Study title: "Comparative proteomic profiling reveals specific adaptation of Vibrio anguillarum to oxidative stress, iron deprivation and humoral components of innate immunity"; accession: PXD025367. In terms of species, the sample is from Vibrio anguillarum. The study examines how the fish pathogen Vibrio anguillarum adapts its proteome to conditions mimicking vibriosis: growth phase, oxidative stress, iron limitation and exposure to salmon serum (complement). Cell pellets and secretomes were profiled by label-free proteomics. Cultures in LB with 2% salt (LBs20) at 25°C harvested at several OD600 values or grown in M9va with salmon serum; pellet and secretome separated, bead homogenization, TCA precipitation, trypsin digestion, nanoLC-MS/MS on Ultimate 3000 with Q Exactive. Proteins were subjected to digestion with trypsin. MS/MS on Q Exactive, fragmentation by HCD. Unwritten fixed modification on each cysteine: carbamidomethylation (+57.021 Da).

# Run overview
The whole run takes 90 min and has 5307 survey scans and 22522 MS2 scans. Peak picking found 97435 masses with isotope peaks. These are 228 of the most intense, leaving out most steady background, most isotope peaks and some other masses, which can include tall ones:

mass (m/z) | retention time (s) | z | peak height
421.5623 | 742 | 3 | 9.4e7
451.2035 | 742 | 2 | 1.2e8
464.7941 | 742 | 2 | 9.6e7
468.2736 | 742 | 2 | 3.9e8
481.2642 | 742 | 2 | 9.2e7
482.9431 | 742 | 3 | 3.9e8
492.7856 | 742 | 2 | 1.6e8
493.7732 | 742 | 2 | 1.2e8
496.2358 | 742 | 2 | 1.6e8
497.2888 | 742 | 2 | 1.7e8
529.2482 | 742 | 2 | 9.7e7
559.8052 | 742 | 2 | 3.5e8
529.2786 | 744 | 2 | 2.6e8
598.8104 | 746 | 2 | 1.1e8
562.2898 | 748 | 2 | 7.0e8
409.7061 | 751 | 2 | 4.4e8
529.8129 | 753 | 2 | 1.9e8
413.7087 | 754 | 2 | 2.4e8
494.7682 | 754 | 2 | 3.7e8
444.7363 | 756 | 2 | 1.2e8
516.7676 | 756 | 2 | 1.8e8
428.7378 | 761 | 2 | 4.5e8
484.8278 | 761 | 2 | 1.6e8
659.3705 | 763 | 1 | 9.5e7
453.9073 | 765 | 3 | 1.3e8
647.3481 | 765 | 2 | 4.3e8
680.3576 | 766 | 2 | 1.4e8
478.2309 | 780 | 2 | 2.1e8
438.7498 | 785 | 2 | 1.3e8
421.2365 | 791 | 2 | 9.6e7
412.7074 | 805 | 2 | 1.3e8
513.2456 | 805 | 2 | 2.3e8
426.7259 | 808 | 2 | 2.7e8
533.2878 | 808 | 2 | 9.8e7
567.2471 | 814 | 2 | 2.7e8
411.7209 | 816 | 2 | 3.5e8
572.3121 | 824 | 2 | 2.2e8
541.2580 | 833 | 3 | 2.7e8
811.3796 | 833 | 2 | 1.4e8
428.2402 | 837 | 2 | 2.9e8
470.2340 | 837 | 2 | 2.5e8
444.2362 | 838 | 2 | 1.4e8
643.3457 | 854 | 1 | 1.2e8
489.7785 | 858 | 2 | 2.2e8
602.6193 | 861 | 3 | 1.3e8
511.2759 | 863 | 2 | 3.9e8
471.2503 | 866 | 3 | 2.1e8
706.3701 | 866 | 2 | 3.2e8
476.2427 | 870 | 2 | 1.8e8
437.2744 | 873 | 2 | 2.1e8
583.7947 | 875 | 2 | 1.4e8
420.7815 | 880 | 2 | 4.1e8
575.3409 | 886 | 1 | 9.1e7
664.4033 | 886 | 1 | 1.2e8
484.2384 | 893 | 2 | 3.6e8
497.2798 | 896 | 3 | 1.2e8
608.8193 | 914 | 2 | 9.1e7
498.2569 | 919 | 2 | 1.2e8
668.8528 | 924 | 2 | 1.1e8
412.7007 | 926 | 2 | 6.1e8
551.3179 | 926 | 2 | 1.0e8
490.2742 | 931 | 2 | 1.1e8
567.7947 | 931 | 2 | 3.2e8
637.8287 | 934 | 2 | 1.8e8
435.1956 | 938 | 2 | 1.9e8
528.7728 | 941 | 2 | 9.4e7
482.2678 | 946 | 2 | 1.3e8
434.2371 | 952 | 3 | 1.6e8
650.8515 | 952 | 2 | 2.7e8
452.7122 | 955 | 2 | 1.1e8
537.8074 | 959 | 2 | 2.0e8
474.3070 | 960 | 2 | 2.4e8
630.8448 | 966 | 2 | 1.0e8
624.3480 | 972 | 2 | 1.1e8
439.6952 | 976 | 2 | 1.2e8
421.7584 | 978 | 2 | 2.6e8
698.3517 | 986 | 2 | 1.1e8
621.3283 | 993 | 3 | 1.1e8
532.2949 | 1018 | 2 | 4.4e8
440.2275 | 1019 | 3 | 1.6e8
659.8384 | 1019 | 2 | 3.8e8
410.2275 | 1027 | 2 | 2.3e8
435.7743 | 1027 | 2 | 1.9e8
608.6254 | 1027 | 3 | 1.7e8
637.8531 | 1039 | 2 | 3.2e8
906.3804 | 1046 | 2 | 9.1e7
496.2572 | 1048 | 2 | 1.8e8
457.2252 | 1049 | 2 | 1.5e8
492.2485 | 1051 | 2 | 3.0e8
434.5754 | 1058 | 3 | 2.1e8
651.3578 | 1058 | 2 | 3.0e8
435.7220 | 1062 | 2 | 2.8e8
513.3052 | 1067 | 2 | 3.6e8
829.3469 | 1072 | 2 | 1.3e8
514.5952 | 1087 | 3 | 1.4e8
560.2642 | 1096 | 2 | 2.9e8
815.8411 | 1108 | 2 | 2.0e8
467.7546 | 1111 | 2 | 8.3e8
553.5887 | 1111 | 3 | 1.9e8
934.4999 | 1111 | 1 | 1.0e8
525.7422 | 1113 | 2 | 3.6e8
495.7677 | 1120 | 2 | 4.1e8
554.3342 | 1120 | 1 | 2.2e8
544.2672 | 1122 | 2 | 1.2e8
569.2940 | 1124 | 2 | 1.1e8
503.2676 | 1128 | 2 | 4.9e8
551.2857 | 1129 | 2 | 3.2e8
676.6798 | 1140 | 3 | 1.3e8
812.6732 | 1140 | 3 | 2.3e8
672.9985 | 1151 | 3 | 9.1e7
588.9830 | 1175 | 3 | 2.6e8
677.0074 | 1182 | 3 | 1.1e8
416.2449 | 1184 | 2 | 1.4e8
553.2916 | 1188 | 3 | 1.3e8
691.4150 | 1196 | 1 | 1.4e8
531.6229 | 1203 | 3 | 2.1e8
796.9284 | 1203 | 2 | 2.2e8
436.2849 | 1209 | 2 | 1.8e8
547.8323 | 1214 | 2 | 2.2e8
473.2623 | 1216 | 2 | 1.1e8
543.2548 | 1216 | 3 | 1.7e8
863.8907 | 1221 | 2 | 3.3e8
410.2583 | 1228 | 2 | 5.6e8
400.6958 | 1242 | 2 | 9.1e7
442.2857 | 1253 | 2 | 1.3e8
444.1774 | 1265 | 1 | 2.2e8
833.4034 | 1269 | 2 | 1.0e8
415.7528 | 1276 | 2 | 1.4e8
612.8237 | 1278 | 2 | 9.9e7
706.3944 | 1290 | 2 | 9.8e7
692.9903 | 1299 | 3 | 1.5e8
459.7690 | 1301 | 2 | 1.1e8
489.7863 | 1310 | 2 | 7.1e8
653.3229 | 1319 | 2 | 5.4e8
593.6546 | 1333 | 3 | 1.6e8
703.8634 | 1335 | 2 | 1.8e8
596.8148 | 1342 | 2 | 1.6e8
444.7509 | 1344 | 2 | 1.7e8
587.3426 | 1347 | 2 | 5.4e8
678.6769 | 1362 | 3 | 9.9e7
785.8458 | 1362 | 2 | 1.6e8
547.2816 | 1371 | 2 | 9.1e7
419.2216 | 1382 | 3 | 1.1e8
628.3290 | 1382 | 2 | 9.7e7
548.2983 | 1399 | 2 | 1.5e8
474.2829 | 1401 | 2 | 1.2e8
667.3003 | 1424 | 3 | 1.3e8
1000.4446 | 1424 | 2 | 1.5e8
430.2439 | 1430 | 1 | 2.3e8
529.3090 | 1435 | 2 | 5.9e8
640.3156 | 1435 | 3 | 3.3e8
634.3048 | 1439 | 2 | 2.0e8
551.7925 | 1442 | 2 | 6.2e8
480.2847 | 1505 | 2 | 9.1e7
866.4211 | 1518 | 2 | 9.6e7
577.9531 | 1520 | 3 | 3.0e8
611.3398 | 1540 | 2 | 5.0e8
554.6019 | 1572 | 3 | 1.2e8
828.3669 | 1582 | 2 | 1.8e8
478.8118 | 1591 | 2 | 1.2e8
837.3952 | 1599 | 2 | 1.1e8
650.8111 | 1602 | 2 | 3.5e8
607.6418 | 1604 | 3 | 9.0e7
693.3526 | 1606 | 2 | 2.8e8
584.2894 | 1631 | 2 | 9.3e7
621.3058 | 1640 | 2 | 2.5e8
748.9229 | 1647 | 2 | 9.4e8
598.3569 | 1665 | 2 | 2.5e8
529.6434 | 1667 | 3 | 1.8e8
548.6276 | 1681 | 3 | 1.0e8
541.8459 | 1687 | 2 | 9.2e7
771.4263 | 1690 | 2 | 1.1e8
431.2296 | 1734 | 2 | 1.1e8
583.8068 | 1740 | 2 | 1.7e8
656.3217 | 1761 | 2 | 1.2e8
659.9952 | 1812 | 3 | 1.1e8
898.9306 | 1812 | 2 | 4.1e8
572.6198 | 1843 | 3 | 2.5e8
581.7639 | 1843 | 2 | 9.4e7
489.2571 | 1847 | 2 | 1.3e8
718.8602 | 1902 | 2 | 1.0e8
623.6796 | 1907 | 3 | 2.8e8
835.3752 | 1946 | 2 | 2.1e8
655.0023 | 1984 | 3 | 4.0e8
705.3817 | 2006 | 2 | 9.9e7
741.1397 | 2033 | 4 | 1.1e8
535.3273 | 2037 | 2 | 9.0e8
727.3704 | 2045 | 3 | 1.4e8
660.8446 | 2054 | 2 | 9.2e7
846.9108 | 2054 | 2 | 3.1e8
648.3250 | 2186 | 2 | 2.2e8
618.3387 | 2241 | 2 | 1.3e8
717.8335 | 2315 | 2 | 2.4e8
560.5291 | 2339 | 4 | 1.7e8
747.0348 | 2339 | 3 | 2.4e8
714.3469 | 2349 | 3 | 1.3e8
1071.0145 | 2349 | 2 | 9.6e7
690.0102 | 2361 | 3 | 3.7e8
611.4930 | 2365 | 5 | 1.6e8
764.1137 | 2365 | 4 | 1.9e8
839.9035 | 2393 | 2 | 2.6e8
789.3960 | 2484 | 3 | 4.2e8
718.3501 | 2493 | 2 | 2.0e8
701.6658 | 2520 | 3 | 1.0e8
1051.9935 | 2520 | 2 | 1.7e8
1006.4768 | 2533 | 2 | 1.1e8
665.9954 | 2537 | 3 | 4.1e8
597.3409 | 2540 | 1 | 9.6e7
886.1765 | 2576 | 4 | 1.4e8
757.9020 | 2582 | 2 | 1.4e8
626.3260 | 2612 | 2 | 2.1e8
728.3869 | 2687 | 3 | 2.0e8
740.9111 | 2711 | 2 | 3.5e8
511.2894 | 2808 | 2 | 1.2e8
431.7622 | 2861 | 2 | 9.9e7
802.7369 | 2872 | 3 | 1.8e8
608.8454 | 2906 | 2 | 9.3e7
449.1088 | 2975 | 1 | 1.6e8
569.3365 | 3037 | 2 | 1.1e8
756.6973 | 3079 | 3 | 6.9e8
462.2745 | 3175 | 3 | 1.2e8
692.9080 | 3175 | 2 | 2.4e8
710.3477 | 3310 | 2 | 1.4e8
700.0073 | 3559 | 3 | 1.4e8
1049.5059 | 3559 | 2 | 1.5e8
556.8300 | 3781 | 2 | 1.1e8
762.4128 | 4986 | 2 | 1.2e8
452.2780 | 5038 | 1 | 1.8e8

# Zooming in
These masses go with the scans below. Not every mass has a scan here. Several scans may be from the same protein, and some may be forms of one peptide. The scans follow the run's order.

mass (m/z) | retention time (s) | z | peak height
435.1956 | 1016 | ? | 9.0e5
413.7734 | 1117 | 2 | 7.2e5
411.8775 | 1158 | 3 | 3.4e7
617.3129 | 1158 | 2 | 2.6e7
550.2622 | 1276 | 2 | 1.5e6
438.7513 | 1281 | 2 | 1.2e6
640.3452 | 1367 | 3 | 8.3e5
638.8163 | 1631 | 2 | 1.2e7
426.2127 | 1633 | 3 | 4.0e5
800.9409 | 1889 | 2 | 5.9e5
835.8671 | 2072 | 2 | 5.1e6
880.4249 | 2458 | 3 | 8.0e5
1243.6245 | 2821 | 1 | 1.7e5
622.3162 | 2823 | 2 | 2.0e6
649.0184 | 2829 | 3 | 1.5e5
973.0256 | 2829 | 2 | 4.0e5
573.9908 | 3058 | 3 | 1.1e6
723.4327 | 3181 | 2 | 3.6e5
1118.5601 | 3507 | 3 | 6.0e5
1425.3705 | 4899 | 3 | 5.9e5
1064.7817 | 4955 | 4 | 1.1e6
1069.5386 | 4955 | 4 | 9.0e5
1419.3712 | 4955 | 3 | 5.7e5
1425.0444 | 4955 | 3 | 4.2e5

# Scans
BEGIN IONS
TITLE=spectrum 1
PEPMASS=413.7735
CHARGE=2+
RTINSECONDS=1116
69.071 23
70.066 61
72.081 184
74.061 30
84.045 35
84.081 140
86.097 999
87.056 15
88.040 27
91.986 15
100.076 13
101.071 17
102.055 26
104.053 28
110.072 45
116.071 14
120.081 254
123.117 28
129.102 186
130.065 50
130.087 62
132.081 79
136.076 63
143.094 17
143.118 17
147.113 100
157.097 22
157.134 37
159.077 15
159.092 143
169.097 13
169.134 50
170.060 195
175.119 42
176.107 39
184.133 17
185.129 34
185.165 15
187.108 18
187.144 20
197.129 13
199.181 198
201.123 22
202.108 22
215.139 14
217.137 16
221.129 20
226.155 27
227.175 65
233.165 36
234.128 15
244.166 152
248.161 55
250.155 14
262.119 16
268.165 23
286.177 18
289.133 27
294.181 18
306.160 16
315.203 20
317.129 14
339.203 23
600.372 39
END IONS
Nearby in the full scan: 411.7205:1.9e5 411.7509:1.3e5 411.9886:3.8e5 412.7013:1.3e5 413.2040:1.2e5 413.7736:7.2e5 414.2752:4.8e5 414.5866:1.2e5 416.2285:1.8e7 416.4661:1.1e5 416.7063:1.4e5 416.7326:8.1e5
Marked peaks: 147.113 -> y1 +K; 244.166 -> y2 +P; 315.203 -> y3 +A; 600.372 -> y6 +AIT; 227.175 -> b2 +IL; 129.102 -> y1-H2O; 130.087 -> y1-NH3; 226.155 -> y2-H2O; 199.181 -> a2; 157.134 -> internal LA-CO; 169.097 -> internal AP; 185.129 -> internal LA; 187.144 -> internal IT-CO; 197.129 -> internal IT-H2O; 215.139 -> internal IT; 268.165 -> internal AIT-H2O; 286.177 -> internal AIT; 70.066 -> imm P; 74.061 -> imm T; 84.081 -> imm K-NH3; 86.097 -> imm L/I
Peptide: ILAITAPK
Est. probability: 65%
Lower-ranked matches: LLVEKPK, probability 15%; ILEVKPK, probability 10%; LLIKDPK, probability 5%

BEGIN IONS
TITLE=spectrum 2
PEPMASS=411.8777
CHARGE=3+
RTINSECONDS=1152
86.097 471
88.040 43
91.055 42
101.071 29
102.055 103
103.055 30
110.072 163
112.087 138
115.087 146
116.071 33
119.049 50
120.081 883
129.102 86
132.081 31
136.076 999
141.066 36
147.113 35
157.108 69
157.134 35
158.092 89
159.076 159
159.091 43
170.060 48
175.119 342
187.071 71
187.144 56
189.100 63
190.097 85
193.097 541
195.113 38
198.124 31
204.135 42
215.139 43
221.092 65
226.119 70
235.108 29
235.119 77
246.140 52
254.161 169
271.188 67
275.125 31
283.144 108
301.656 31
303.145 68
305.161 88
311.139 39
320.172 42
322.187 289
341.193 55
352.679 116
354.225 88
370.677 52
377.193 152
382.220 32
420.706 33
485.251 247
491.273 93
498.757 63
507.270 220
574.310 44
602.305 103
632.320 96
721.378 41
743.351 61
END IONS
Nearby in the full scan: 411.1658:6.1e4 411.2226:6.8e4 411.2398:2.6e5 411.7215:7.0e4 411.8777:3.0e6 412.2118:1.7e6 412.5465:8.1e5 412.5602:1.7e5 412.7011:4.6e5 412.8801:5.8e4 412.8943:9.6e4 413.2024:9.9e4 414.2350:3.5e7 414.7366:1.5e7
Marked peaks: 175.119 -> y1 +R; 322.187 -> y2 +F; 485.251 -> y3 +Y; 632.320 -> y4 +F; 507.270 -> y7^2 +RPQ; 221.092 -> b2 +GY; 377.193 -> b3 +R; 189.100 -> b3^2; 602.305 -> b5 +PQ; 301.656 -> b5^2; 157.108 -> y1-H2O; 158.092 -> y1-NH3; 305.161 -> y2-NH3; 743.351 -> y5-NH3; 420.706 -> y6-NH3^2; 498.757 -> y7-NH3^2; 193.097 -> a2; 574.310 -> a5; 198.124 -> internal PQ-CO; 226.119 -> internal PQ; 254.161 -> internal RP; 283.144 -> internal FY-CO; 311.139 -> internal FY; 320.172 -> internal YR; 382.220 -> internal RPQ; 101.071 -> imm Q; 112.087 -> imm R-NH3; 120.081 -> imm F; 136.076 -> imm Y
Peptide: GYRPQFYFR
Est. probability: 99%
Lower-ranked matches: none in contention

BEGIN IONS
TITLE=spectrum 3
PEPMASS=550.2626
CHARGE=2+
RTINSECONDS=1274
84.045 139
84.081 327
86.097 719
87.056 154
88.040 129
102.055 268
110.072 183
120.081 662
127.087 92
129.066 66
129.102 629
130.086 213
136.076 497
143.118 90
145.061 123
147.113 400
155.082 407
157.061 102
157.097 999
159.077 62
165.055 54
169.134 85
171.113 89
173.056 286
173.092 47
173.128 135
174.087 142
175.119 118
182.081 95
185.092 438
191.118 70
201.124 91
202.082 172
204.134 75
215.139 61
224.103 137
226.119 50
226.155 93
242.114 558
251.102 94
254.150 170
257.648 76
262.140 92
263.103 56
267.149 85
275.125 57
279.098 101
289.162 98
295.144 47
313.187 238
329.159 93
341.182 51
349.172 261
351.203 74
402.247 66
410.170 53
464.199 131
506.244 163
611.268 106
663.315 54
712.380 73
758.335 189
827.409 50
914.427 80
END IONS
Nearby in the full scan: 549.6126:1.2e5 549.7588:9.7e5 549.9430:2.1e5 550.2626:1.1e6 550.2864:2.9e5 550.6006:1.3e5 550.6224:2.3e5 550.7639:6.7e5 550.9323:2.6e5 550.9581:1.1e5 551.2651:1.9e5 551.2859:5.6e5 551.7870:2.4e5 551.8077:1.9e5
Marked peaks: 147.113 -> y1 +K; 262.140 -> y2 +D; 349.172 -> y3 +S; 464.199 -> y4 +D; 611.268 -> y5 +F; 758.335 -> y6 +F; 914.427 -> y8 +GV; 506.244 -> y9^2 +P; 185.092 -> b2 +SP; 242.114 -> b3 +G; 341.182 -> b4 +V; 129.102 -> y1-H2O; 130.086 -> y1-NH3; 224.103 -> b3-H2O; 157.097 -> a2; 313.187 -> a4; 254.150 -> internal PGV; 410.170 -> internal FFD; 663.315 -> internal PGVFFD; 84.081 -> imm K-NH3; 88.040 -> imm D; 120.081 -> imm F
Peptide: SPGVFFDSDK selected as M+1
Est. probability: 90%
Lower-ranked matches: none in contention
Another precursor seems to contribute: NSADYFLGGR, charge 2, m/z 550.26; its peaks: 175.119 -> y1; 202.082 -> b2; 289.162 -> y3; 402.247 -> y4; 712.380 -> y6; 827.409 -> y7

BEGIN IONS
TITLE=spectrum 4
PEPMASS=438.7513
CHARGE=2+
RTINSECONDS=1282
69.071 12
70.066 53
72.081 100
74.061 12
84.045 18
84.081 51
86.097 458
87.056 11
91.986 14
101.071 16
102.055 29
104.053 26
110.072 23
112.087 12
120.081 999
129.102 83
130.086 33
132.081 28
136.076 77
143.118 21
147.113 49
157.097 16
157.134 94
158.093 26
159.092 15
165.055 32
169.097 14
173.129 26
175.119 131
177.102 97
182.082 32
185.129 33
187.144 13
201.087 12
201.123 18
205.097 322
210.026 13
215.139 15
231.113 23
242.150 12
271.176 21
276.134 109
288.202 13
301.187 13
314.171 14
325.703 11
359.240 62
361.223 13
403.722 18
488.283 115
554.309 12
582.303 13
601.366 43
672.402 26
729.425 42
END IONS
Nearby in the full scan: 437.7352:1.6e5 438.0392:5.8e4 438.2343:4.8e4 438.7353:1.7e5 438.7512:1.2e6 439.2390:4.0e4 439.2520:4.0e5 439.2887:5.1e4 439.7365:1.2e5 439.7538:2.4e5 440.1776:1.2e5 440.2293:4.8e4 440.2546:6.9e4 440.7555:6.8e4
Marked peaks: 175.119 -> y1 +R; 288.202 -> y2 +L; 359.240 -> y3 +A; 488.283 -> y4 +E; 601.366 -> y5 +I; 301.187 -> y5^2; 672.402 -> y6 +A; 729.425 -> y7 +G; 205.097 -> b2 +FG; 276.134 -> b3 +A; 158.093 -> y1-NH3; 271.176 -> y2-NH3; 177.102 -> a2; 157.134 -> internal AI-CO; 185.129 -> internal AI; 201.087 -> internal EA; 242.150 -> internal GAI; 314.171 -> internal AIE; 84.045 -> imm E-H2O; 86.097 -> imm L/I; 102.055 -> imm E; 112.087 -> imm R-NH3; 120.081 -> imm F
Peptide: FGAIEALR
Est. probability: 99%
Lower-ranked matches: none in contention

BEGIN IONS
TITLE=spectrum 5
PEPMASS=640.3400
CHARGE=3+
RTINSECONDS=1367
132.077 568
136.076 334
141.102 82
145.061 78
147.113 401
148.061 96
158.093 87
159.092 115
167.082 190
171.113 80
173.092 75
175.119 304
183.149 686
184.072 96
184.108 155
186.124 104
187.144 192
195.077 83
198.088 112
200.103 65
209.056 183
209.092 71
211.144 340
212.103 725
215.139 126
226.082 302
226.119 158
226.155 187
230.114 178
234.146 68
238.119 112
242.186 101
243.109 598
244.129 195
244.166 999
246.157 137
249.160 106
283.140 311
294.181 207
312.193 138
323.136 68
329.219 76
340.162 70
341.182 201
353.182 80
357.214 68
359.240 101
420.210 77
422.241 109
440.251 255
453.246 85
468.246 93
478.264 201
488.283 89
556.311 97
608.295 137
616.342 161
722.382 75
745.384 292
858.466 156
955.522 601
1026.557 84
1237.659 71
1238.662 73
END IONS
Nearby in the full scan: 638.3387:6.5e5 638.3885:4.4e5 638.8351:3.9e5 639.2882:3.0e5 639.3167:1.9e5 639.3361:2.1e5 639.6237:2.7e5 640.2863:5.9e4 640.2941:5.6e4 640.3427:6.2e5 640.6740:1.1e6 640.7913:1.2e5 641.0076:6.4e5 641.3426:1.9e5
Marked peaks: 175.119 -> y1 +R; 246.157 -> y2 +A; 359.240 -> y3 +I; 488.283 -> y4 +E; 616.342 -> y5 +Q; 745.384 -> y6 +E; 858.466 -> y7 +L; 955.522 -> y8 +P; 478.264 -> y8^2; 1026.557 -> y9 +A; 1237.659 -> y11 +PN; 243.109 -> b2 +NQ; 340.162 -> b3 +P; 453.246 -> b4 +I; 158.093 -> y1-NH3; 226.082 -> b2-NH3; 323.136 -> b3-NH3; 283.140 -> internal PNA; 294.181 -> internal PIT-H2O; 312.193 -> internal PIT; 440.251 -> internal QPIT; 468.246 -> internal PLEQ; 1238.662 -> y11 13C
Peptide: NQPITQPNAPLEQEIAR
Est. probability: 80%
Lower-ranked matches: NQPLTQPNAPLEQEIAR, probability 20%

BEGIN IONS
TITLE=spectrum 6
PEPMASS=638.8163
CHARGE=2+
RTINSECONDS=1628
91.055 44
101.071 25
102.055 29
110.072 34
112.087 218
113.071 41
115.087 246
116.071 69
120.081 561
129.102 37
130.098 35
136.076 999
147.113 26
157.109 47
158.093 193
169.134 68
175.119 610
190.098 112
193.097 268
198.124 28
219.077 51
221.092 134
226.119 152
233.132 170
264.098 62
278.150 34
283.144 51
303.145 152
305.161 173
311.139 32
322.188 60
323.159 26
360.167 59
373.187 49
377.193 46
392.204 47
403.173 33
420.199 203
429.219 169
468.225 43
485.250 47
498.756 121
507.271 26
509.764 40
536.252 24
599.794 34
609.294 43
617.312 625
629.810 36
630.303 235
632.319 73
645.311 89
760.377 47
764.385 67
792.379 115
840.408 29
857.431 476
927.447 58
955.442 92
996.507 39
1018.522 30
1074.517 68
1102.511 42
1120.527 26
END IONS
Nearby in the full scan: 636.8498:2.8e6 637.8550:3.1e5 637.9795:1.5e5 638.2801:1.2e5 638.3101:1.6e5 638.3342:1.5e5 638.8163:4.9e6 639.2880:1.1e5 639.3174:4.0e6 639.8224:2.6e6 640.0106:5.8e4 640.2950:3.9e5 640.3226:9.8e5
Compared with scan 2, the neutral mass is about 43.01 Da heavier. Recurring here: that scan's y1, y2, y3, y4 and y7^2. Shifted by that mass, divided by the ion's charge: that scan's b2 to 264.098, b3 to 420.199, b5 to 645.311, b5^2 to 323.159.
Marked peaks: 175.119 -> y1 +R; 322.188 -> y2 +F; 485.250 -> y3 +Y; 632.319 -> y4 +F; 760.377 -> y5 +Q; 857.431 -> y6 +P; 429.219 -> y6^2; 507.271 -> y7^2 +R; 264.098 -> b2 +[Carbamyl]-GY; 420.199 -> b3 +R; 645.311 -> b5 +PQ; 323.159 -> b5^2; 792.379 -> b6 +F; 955.442 -> b7 +Y; 1102.511 -> b8 +F; 157.109 -> y1-H2O; 158.093 -> y1-NH3; 305.161 -> y2-NH3; 468.225 -> y3-NH3; 840.408 -> y6-NH3; 996.507 -> y7-NH3; 498.756 -> y7-NH3^2; 403.173 -> b3-NH3; 392.204 -> a3; 617.312 -> a5; 764.385 -> a6; 927.447 -> a7; 1074.517 -> a8; 629.810 -> parent-H2O^2; 630.303 -> parent-NH3^2; 198.124 -> internal PQ-CO; 226.119 -> internal PQ; 283.144 -> internal FY-CO; 311.139 -> internal FY; 373.187 -> internal PQF; 536.252 -> internal PQFY; 101.071 -> imm Q; 112.087 -> imm R-NH3; 120.081 -> imm F; 136.076 -> imm Y
Peptide: [Carbamyl]-GYRPQFYFR
Est. probability: 85%
Lower-ranked matches: none of these, probability 15%

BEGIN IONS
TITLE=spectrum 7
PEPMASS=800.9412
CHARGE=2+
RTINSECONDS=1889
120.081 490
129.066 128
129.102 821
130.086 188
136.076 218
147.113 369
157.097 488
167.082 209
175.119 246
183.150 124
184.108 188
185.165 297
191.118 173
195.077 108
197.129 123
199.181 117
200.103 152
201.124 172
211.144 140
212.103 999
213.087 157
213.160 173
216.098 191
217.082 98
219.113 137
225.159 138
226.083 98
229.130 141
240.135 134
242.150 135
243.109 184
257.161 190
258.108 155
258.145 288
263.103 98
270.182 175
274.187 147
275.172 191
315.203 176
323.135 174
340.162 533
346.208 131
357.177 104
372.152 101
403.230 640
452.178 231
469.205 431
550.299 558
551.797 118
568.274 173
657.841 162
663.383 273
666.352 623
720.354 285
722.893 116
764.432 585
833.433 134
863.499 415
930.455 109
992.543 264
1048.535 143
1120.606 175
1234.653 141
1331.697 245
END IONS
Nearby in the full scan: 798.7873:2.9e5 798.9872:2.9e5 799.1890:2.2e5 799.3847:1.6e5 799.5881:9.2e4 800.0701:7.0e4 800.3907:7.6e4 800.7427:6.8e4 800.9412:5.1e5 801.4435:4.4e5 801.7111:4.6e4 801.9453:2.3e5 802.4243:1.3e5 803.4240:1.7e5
Marked peaks: 147.113 -> y1 +K; 275.172 -> y2 +Q; 346.208 -> y3 +A; 403.230 -> y4 +G; 550.299 -> y5 +F; 663.383 -> y6 +L; 764.432 -> y7 +T; 863.499 -> y8 +V; 992.543 -> y9 +E; 1120.606 -> y10 +Q; 1234.653 -> y11 +N; 1331.697 -> y12 +P; 666.352 -> y12^2; 722.893 -> y13^2 +L; 157.097 -> b2 +GV; 270.182 -> b3 +L; 130.086 -> y1-NH3; 257.161 -> y2-H2O; 258.145 -> y2-NH3; 551.797 -> y10-H2O^2; 657.841 -> y12-NH3^2; 129.102 -> a2; 129.066 -> internal GA; 183.150 -> internal LP-CO; 184.108 -> internal PN-CO; 185.165 -> internal VL-CO; 200.103 -> internal AQ; 201.124 -> internal VT; 211.144 -> internal LP; 212.103 -> internal PN; 213.160 -> internal VL; 243.109 -> internal NQ; 258.108 -> internal QE; 340.162 -> internal PNQ; 357.177 -> internal QEV; 372.152 -> internal NQE; 469.205 -> internal PNQE; 568.274 -> internal PNQEV; 120.081 -> imm F
Peptide: GVLPNQEVTLFGAQK
Est. probability: 99%
Lower-ranked matches: none in contention

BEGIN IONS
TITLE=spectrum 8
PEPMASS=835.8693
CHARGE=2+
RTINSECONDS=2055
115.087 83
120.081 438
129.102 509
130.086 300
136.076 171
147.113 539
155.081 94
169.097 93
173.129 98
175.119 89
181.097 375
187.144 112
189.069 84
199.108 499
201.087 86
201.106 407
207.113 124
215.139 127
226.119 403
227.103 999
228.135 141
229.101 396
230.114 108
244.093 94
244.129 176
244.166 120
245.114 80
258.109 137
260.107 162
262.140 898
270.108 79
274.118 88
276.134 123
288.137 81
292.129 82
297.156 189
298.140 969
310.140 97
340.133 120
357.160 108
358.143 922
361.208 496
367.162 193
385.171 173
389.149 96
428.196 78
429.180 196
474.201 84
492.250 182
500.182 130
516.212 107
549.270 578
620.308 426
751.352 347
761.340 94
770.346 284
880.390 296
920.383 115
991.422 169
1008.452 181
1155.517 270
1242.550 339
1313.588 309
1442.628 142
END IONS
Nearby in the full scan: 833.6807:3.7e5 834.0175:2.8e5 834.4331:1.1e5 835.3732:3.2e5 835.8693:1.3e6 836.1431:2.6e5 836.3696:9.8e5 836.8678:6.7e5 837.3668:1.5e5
Marked peaks: no ion series assigned
Peptide: not identified
Seems to contain ions of: MPQASFQEMAGMVDK, charge 2, m/z 835.37; its peaks: 147.113 -> y1; 229.101 -> b2; 262.140 -> y2; 357.160 -> b3; 361.208 -> y3; 428.196 -> b4; 492.250 -> y4; 549.270 -> y5; 620.308 -> y6; 751.352 -> y7; 880.390 -> y8; 1008.452 -> y9; 1155.517 -> y10; 1242.550 -> y11; 1313.588 -> y12

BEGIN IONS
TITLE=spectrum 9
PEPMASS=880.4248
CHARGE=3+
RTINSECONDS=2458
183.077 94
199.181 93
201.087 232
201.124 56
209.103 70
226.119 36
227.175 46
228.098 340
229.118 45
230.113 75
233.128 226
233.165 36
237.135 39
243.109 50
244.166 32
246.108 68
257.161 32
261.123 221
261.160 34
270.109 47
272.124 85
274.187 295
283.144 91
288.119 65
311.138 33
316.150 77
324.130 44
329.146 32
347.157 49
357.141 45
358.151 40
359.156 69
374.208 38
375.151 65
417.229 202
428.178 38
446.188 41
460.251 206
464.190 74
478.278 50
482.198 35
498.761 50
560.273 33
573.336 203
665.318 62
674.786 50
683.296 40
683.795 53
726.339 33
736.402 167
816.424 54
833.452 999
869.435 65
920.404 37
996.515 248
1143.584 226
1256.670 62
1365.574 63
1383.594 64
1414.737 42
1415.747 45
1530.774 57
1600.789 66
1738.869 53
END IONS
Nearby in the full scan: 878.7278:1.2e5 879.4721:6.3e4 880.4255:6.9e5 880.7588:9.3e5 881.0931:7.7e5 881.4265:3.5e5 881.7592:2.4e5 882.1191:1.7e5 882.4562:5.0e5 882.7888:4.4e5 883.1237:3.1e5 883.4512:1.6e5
Marked peaks: 274.187 -> y2 +VR; 460.251 -> y4 +GE; 573.336 -> y5 +I; 736.402 -> y6 +Y; 833.452 -> y7 +P; 417.229 -> y7^2; 996.515 -> y8 +Y; 498.761 -> y8^2; 1143.584 -> y9 +F; 1256.670 -> y10 +I; 1414.737 -> y12 +GT; 1600.789 -> y14 +AD; 869.435 -> y15^2 +H; 246.108 -> b3 +SSA; 375.151 -> b4 +E; 446.188 -> b5 +A; 1383.594 -> b14; 257.161 -> y2-NH3; 816.424 -> y7-NH3; 228.098 -> b3-H2O; 357.141 -> b4-H2O; 428.178 -> b5-H2O; 1365.574 -> b14-H2O; 683.296 -> b14-H2O^2; 347.157 -> a4; 183.077 -> internal AE-H2O; 201.087 -> internal AE; 201.124 -> internal EV-CO; 209.103 -> internal HA; 229.118 -> internal EV; 233.128 -> internal YP-CO; 233.165 -> internal IF-CO; 237.135 -> internal VH; 243.109 -> internal AGN; 261.123 -> internal YP; 261.160 -> internal IF; 270.109 -> internal SAE-H2O; 272.124 -> internal AEA; 283.144 -> internal FY-CO; 288.119 -> internal SAE; 311.138 -> internal FY; 324.130 -> internal HAD; 329.146 -> internal AEAG; 358.151 -> internal GNW; 359.156 -> internal SAEA; 374.208 -> internal PYI; 560.273 -> internal PYIGE; 683.795 -> b14-H2O^2 13C; 1415.747 -> y12 13C
Peptide: SSAEAGNWVHADGTIFYPYIGEVR
Est. probability: 99%
Lower-ranked matches: none in contention

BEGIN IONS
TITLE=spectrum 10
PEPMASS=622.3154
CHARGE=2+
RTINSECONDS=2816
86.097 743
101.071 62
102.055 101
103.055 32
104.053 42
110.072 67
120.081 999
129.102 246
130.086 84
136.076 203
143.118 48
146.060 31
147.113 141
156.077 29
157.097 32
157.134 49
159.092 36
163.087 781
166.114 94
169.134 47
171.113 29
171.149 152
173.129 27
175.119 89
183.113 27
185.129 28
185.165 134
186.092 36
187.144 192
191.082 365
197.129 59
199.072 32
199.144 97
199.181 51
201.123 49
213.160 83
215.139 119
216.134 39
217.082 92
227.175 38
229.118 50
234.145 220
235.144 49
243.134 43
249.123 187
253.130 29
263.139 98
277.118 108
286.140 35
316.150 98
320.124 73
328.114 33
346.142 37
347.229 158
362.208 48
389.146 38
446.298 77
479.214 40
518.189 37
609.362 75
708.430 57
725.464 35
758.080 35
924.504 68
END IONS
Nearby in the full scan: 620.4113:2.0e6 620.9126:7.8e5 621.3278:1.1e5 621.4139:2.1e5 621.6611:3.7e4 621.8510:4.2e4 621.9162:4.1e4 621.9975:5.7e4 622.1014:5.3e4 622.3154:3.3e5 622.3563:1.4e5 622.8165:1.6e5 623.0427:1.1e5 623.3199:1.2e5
Marked peaks: 147.113 -> y1 +K; 234.145 -> y2 +S; 347.229 -> y3 +L; 446.298 -> y4 +V; 609.362 -> y5 +Y; 708.430 -> y6 +V; 924.504 -> y8 +SE; 191.082 -> b1 +[Carbamyl]-F; 320.124 -> b2 +E; 129.102 -> y1-H2O; 130.086 -> y1-NH3; 216.134 -> y2-H2O; 389.146 -> b3-H2O; 518.189 -> b4-H2O; 163.087 -> a1; 173.129 -> internal LS-CO; 183.113 -> internal LS-H2O; 185.165 -> internal VL-CO; 199.072 -> internal ES-H2O; 201.123 -> internal LS; 213.160 -> internal VL; 217.082 -> internal ES; 229.118 -> internal EV; 235.144 -> internal VY-CO; 263.139 -> internal VY; 316.150 -> internal SEV; 362.208 -> internal VYV; 479.214 -> internal SEVY; 86.097 -> imm L/I; 102.055 -> imm E; 120.081 -> imm F; 136.076 -> imm Y
Peptide: [Carbamyl]-FESEVYVLSK
Est. probability: 90%
Lower-ranked matches: none in contention

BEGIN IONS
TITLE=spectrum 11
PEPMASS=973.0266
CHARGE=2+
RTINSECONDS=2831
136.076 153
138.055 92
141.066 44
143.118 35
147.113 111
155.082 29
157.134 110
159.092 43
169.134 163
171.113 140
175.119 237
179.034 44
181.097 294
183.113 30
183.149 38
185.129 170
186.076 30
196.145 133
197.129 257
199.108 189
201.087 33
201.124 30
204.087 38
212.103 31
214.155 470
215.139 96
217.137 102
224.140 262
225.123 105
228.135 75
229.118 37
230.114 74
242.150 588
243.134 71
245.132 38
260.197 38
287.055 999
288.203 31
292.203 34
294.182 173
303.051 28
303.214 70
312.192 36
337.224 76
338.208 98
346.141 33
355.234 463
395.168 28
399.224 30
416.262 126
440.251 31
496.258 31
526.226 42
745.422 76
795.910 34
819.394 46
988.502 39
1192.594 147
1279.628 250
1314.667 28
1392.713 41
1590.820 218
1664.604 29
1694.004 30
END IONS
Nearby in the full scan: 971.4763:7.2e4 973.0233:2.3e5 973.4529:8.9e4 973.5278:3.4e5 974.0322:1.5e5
Marked peaks: 175.119 -> y1 +R; 288.203 -> y2 +L; 416.262 -> y4 +GA; 745.422 -> y7 +LSE; 988.502 -> y9 +NE; 1192.594 -> y11 +GF; 1279.628 -> y12 +S; 1392.713 -> y13 +I; 1590.820 -> y15 +PT; 795.910 -> y15^2; 242.150 -> b2 +QL; 355.234 -> b3 +L; 224.140 -> b2-H2O; 225.123 -> b2-NH3; 337.224 -> b3-H2O; 338.208 -> b3-NH3; 214.155 -> a2; 157.134 -> internal AL-CO; 171.113 -> internal PT-CO; 181.097 -> internal PT-H2O; 183.113 -> internal IS-H2O; 185.129 -> internal AL; 197.129 -> internal TI-H2O; 199.108 -> internal PT; 201.124 -> internal IS; 215.139 -> internal TI; 243.134 -> internal EL; 294.182 -> internal LPT-H2O; 312.192 -> internal LPT; 399.224 -> internal PTIS
Peptide: QLLPTISGFNELSEGALR
Est. probability: 99%
Lower-ranked matches: none in contention

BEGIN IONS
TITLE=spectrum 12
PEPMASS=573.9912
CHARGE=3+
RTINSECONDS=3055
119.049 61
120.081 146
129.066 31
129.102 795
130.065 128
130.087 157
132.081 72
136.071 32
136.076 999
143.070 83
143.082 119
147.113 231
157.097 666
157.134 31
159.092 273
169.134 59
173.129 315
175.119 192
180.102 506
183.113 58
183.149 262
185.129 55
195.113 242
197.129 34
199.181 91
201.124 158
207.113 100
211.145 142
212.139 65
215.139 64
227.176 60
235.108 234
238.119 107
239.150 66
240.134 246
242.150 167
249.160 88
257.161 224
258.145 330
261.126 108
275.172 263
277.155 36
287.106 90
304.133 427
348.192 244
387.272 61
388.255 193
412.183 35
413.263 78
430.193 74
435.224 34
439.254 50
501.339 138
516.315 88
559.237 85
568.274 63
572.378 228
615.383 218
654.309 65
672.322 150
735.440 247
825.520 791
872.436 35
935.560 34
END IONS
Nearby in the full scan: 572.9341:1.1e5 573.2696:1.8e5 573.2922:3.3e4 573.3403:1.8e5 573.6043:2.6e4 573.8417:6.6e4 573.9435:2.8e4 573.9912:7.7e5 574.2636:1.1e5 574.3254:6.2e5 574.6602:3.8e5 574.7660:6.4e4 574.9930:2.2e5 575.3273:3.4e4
Marked peaks: 147.113 -> y1 +K; 275.172 -> y2 +Q; 388.255 -> y3 +I; 501.339 -> y4 +L; 572.378 -> y5 +A; 735.440 -> y6 +Y; 935.560 -> y8 +SL; 430.193 -> b4; 559.237 -> b5 +E; 672.322 -> b6 +L; 872.436 -> b8 +LS; 129.102 -> y1-H2O; 130.087 -> y1-NH3; 257.161 -> y2-H2O; 258.145 -> y2-NH3; 516.315 -> y9-NH3^2; 412.183 -> b4-H2O; 654.309 -> b6-H2O; 348.192 -> internal LYA; 435.224 -> internal SLYA; 136.076 -> imm Y
Peptide: N[Deamidated]GKEELLSLYALIQK
Est. probability: 98%
Lower-ranked matches: none in contention

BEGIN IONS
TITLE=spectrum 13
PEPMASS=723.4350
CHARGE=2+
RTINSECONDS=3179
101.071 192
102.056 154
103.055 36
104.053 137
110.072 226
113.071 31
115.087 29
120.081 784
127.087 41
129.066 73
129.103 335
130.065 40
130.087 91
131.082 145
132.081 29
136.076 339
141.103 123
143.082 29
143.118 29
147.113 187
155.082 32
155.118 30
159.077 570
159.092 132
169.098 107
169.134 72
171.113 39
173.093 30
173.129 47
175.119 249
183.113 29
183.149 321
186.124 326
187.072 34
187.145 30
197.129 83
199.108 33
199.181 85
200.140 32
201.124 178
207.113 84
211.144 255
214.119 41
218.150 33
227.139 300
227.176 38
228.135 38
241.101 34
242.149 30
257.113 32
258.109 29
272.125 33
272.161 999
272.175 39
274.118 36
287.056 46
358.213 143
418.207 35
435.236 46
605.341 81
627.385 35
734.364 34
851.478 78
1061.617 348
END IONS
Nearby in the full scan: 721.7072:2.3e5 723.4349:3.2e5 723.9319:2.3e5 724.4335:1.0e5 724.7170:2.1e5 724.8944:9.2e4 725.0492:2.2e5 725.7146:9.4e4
Marked peaks: 175.119 -> y1 +R; 435.236 -> y3 +PY; 605.341 -> y5 +GI; 851.478 -> y7 +FV; 1061.617 -> y9 +PL; 159.077 -> b2 +SA; 272.161 -> b3 +L; 418.207 -> y3-NH3; 131.082 -> a2; 143.118 -> internal GI-CO; 171.113 -> internal GI; 183.149 -> internal IP-CO; 199.181 -> internal LI-CO; 211.144 -> internal IP; 227.176 -> internal LI; 358.213 -> internal PLF; 627.385 -> internal PLFVGI; 120.081 -> imm F; 136.076 -> imm Y
Peptide: SALIPLFVGIPYR
Est. probability: 98%
Lower-ranked matches: none in contention

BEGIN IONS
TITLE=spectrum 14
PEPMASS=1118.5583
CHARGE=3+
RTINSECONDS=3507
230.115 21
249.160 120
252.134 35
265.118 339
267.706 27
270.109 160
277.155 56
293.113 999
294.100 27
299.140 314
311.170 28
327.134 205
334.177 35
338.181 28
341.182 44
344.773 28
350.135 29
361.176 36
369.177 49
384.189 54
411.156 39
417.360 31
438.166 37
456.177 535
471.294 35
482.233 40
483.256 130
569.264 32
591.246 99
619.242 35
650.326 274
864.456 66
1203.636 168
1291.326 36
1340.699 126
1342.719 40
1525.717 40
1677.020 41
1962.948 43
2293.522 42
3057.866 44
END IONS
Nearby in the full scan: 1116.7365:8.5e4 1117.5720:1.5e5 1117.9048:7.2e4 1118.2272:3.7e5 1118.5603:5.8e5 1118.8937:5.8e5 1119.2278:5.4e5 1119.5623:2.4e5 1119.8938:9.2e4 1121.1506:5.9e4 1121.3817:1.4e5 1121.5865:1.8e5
Marked peaks: 338.181 -> y2 +YR; 482.233 -> y4 +GS; 650.326 -> y6 +PA; 864.456 -> y8 +TI; 1203.636 -> y11 +PEL; 1340.699 -> y12 +H; 293.113 -> b2 +YE; 456.177 -> b3 +Y; 619.242 -> b4 +Y; 438.166 -> b3-H2O; 265.118 -> a2; 591.246 -> a4; 249.160 -> internal YI-CO; 270.109 -> internal PGD; 277.155 -> internal YI; 299.140 -> internal YY-CO; 327.134 -> internal YY; 334.177 -> internal YIG; 369.177 -> internal PGDV; 569.264 -> internal EYYI
Peptide: YEYYIGPGDVLNITIWDHPELTIPAGSYR selected as M+1
Est. probability: 80%
Lower-ranked matches: YEYYIGPGDVLN[Deamidated]ITIWDHPELTIPAGSYR, probability 5%

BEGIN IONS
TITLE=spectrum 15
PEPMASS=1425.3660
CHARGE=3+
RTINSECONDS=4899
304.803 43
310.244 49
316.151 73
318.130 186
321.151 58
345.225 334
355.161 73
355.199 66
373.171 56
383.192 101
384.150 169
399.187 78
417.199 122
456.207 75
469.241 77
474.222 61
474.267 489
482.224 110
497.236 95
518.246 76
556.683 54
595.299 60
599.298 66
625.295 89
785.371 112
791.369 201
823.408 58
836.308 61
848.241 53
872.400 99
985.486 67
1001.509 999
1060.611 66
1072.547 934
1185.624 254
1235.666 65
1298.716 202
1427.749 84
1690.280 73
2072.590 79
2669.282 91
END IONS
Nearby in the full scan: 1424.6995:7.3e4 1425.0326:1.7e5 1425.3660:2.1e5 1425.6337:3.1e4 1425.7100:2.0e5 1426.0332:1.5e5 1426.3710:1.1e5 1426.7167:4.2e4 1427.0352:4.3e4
Marked peaks: 345.225 -> y3 +GLR; 474.267 -> y4 +E; 791.369 -> y7 +AMD; 1001.509 -> y9 +PI; 1072.547 -> y10 +A; 1185.624 -> y11 +I; 1298.716 -> y12 +L; 1427.749 -> y13 +E; 318.130 -> b3 +TTD; 417.199 -> b4 +V; 518.246 -> b5 +T; 399.187 -> b4-H2O; 785.371 -> b8-H2O; 872.400 -> b9-H2O; 985.486 -> b10-H2O; 316.151 -> internal TDV; 373.171 -> internal DVTG; 383.192 -> internal PEGV
Peptide: TTDVTGDISLPEGVEM[Oxidation]VMPGDN[Deamidated]IQMVVELIAPIAMDEGLR selected as M+1
Est. probability: 30%
Lower-ranked matches: TTDVTGDISLPEGVEMVMPGDNIQM[Oxidation]VVELIAPIAMDEGLR selected as M+2, probability 25%; TTDVTGDISLPEGVEMVM[Oxidation]PGDNIQMVVELIAPIAMDEGLR selected as M+2, probability 15%; TTDVTGDISLPEGVEM[Oxidation]VMPGDNIQMVVELIAPIAMDEGLR selected as M+2, probability 15%; none of these, probability 15%

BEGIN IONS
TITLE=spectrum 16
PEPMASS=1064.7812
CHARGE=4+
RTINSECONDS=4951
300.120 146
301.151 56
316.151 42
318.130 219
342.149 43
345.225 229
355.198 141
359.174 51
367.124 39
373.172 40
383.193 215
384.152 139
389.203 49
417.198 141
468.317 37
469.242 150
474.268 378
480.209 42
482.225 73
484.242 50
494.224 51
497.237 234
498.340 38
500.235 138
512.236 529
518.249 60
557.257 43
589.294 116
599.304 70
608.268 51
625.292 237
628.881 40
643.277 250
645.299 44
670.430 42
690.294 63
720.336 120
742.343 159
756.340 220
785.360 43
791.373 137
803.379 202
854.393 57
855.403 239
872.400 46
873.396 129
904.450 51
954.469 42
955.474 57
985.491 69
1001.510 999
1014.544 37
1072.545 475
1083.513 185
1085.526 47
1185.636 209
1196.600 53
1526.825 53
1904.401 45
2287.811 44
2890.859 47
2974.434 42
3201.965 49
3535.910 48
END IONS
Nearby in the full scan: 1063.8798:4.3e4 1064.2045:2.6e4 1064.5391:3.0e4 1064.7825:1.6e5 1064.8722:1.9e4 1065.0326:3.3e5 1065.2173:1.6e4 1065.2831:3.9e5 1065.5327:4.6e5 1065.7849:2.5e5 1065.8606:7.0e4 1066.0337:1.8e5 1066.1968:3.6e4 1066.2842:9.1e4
Marked peaks: 345.225 -> y3 +GLR; 474.268 -> y4 +E; 589.294 -> y5 +D; 720.336 -> y6 +M; 791.373 -> y7 +A; 904.450 -> y8 +I; 1001.510 -> y9 +P; 1072.545 -> y10 +A; 1185.636 -> y11 +I; 1526.825 -> y14 +VEL; 318.130 -> b3 +TTD; 417.198 -> b4 +V; 518.249 -> b5 +T; 690.294 -> b7 +GD; 803.379 -> b8 +I; 300.120 -> b3-H2O; 500.235 -> b5-H2O; 557.257 -> b6-H2O; 872.400 -> b9-H2O; 985.491 -> b10-H2O; 389.203 -> a4; 316.151 -> internal TDV; 359.174 -> internal QMV; 373.172 -> internal DVTG; 383.193 -> internal PEGV; 384.152 -> internal PGDN; 497.237 -> internal PGDNI; 512.236 -> internal PEGVE; 625.292 -> internal PGDNIQ; 643.277 -> internal PEGVEM
Peptide: TTDVTGDISLPEGVEMVMPGDNIQMVVELIAPIAMDEGLR
Est. probability: 90%
Lower-ranked matches: none in contention

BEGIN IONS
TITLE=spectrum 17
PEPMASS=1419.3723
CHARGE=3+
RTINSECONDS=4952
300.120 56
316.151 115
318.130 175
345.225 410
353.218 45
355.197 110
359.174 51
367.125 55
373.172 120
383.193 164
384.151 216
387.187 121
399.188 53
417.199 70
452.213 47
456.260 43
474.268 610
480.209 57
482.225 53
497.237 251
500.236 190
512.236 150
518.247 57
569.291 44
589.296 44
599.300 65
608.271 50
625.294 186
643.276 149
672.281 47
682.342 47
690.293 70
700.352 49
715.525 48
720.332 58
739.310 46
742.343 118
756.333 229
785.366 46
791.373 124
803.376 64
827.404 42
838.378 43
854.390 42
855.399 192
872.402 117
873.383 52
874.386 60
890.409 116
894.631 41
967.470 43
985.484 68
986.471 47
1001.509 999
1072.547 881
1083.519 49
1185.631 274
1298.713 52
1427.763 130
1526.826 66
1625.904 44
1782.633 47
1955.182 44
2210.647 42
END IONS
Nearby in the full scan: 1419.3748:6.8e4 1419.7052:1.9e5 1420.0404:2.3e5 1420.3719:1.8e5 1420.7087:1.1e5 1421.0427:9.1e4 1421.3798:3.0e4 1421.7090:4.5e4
The same neutral mass as scan 16, at another charge and at about the same time. Shared peaks include scan 16's y4, y5, y6, y7, y9, y10, y11 and y14.
Marked peaks: 345.225 -> y3 +GLR; 474.268 -> y4 +E; 589.296 -> y5 +D; 720.332 -> y6 +M; 791.373 -> y7 +A; 1001.509 -> y9 +PI; 1072.547 -> y10 +A; 1185.631 -> y11 +I; 1298.713 -> y12 +L; 1427.763 -> y13 +E; 1526.826 -> y14 +V; 1625.904 -> y15 +V; 318.130 -> b3 +TTD; 417.199 -> b4 +V; 518.247 -> b5 +T; 690.293 -> b7 +GD; 803.376 -> b8 +I; 890.409 -> b9 +S; 456.260 -> y4-H2O; 387.187 -> y7-H2O^2; 300.120 -> b3-H2O; 399.188 -> b4-H2O; 500.236 -> b5-H2O; 672.281 -> b7-H2O; 785.366 -> b8-H2O; 872.402 -> b9-H2O; 985.484 -> b10-H2O; 316.151 -> internal TDV; 353.218 -> internal APIA; 359.174 -> internal QMV; 373.172 -> internal DVTG; 383.193 -> internal PEGV; 384.151 -> internal PGDN; 497.237 -> internal PGDNI; 512.236 -> internal PEGVE; 625.294 -> internal PGDNIQ; 643.276 -> internal PEGVEM
Peptide: TTDVTGDISLPEGVEMVMPGDNIQMVVELIAPIAMDEGLR
Est. probability: 90%
Lower-ranked matches: none in contention

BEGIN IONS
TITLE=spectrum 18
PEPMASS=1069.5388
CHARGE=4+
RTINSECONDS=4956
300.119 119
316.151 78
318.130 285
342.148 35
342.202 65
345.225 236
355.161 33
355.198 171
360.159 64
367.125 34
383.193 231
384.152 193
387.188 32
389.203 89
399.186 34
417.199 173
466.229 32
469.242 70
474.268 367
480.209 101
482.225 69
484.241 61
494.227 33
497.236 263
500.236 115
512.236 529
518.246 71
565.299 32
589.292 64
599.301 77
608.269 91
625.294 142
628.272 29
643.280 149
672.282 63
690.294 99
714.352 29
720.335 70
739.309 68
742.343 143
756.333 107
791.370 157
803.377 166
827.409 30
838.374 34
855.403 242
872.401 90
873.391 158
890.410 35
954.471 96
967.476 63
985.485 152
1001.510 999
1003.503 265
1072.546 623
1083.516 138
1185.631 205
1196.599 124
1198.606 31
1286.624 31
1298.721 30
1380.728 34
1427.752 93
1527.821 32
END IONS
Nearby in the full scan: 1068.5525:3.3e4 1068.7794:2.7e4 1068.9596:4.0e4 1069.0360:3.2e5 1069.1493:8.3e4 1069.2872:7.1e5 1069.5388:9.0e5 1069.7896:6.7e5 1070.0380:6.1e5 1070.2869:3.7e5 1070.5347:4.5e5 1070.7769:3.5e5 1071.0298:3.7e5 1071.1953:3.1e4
Marked peaks: 345.225 -> y3 +GLR; 474.268 -> y4 +E; 589.292 -> y5 +D; 720.335 -> y6 +M; 791.370 -> y7 +A; 1001.510 -> y9 +PI; 1072.546 -> y10 +A; 1185.631 -> y11 +I; 1298.721 -> y12 +L; 1427.752 -> y13 +E; 318.130 -> b3 +TTD; 417.199 -> b4 +V; 518.246 -> b5 +T; 690.294 -> b7 +GD; 803.377 -> b8 +I; 890.410 -> b9 +S; 1003.503 -> b10 +L; 387.188 -> y7-H2O^2; 300.119 -> b3-H2O; 399.186 -> b4-H2O; 500.236 -> b5-H2O; 672.282 -> b7-H2O; 872.401 -> b9-H2O; 985.485 -> b10-H2O; 389.203 -> a4; 316.151 -> internal TDV; 342.202 -> internal VEL; 383.193 -> internal PEGV; 384.152 -> internal PGDN; 497.236 -> internal PGDNI; 512.236 -> internal PEGVE; 625.294 -> internal PGDNIQ
Peptide: TTDVTGDISLPEGVEM[Oxidation]VMPGDNIQMVVELIAPIAMDEGLR selected as M+3
Est. probability: 30%
Lower-ranked matches: TTDVTGDISLPEGVEMVM[Oxidation]PGDNIQMVVELIAPIAMDEGLR selected as M+3, probability 30%; TTDVTGDISLPEGVEMVMPGDNIQM[Oxidation]VVELIAPIAMDEGLR selected as M+3, probability 25%; none of these, probability 15%

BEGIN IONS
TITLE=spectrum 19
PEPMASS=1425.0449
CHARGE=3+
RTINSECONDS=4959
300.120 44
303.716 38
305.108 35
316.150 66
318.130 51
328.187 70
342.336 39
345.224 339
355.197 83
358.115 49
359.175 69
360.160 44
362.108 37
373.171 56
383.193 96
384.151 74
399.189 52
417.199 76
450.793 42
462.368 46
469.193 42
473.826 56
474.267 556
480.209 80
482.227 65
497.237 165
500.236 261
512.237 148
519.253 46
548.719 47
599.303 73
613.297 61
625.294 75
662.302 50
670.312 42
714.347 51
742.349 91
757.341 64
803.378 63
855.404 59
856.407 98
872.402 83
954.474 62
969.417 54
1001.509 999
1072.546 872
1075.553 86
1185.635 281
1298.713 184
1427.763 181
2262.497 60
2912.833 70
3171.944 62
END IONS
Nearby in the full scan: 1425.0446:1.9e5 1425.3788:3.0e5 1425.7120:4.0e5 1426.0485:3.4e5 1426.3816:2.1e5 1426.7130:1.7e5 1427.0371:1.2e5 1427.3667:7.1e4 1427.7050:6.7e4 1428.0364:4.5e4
Marked peaks: 345.224 -> y3 +GLR; 474.267 -> y4 +E; 1001.509 -> y9; 1072.546 -> y10 +A; 1185.635 -> y11 +I; 1298.713 -> y12 +L; 1427.763 -> y13 +E; 318.130 -> b3 +TTD; 417.199 -> b4 +V; 803.378 -> b8; 300.120 -> b3-H2O; 399.189 -> b4-H2O; 500.236 -> b5-H2O; 872.402 -> b9-H2O; 316.150 -> internal TDV; 328.187 -> internal VVE; 360.160 -> internal VEM; 373.171 -> internal DVTG; 383.193 -> internal PEGV; 384.151 -> internal PGDN; 497.237 -> internal PGDNI; 512.237 -> internal PEGVE; 625.294 -> internal PGDNIQ
Peptide: TTDVTGDISLPEGVEMVMPGDNIQM[Oxidation]VVELIAPIAMDEGLR selected as M+1
Est. probability: 35%
Lower-ranked matches: TTDVTGDISLPEGVEMVM[Oxidation]PGDNIQMVVELIAPIAMDEGLR selected as M+1, probability 25%; TTDVTGDISLPEGVEM[Oxidation]VMPGDNIQMVVELIAPIAMDEGLR selected as M+1, probability 25%; none of these, probability 15%

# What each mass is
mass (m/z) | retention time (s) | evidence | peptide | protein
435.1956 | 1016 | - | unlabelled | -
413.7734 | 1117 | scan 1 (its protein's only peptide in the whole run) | ILAITAPK (uncertain) | Tripartite tricarboxylate transporter substrate binding protein (A0AAW4BH52), if the peptide is right (rests on one peptide)
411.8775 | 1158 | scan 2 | GYRPQFYFR | tuf
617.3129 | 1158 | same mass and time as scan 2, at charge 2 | GYRPQFYFR | tuf
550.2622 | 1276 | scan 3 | SPGVFFDSDK selected as M+1 | -
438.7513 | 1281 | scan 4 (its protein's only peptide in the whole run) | FGAIEALR | rluC (rests on one peptide)
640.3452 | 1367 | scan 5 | NQPITQPNAPLEQEIAR (I or L uncertain) | wza
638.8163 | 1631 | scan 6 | [Carbamyl]-GYRPQFYFR | tuf
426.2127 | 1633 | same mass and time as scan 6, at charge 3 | [Carbamyl]-GYRPQFYFR | tuf
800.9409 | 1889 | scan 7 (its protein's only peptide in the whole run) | GVLPNQEVTLFGAQK | alr (rests on one peptide)
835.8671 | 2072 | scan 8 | unlabelled | -
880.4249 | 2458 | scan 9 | SSAEAGNWVHADGTIFYPYIGEVR | wza
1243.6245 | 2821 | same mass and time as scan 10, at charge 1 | [Carbamyl]-FESEVYVLSK | tuf
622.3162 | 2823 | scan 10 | [Carbamyl]-FESEVYVLSK | tuf
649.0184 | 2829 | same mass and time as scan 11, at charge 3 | QLLPTISGFNELSEGALR | wza
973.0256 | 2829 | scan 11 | QLLPTISGFNELSEGALR | wza
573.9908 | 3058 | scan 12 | N[Deamidated]GKEELLSLYALIQK | wza
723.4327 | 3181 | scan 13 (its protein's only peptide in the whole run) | SALIPLFVGIPYR | waaF (rests on one peptide)
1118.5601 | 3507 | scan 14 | YEYYIGPGDVLNITIWDHPELTIPAGSYR selected as M+1 (uncertain) | wza
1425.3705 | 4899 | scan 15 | TTDVTGDISLPEGVEM[Oxidation]VMPGDN[Deamidated]IQMVVELIAPIAMDEGLR selected as M+1 (only a guess) | tuf, if the peptide is right
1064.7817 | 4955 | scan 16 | TTDVTGDISLPEGVEMVMPGDNIQMVVELIAPIAMDEGLR | tuf
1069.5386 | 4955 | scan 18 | TTDVTGDISLPEGVEM[Oxidation]VMPGDNIQMVVELIAPIAMDEGLR selected as M+3 (site uncertain) | tuf
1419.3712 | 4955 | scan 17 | TTDVTGDISLPEGVEMVMPGDNIQMVVELIAPIAMDEGLR | tuf
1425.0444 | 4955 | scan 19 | TTDVTGDISLPEGVEMVMPGDNIQM[Oxidation]VVELIAPIAMDEGLR selected as M+1 (site uncertain) | tuf

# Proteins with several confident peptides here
- Scans 2, 6, 10, 16, 17, 18 and 19: 3 peptides of Elongation factor Tu (tuf, A0A191W0Y9). These scans cover residues 305-314 and 326-374 of its 394 residues. Scan 15 may belong here too.
- Scans 5, 9, 11, 12 and 14: 5 peptides of Polysaccharide export protein (wza, A0SQF8). These scans cover residues 64-133, 216-230 and 364-381 of its 386 residues.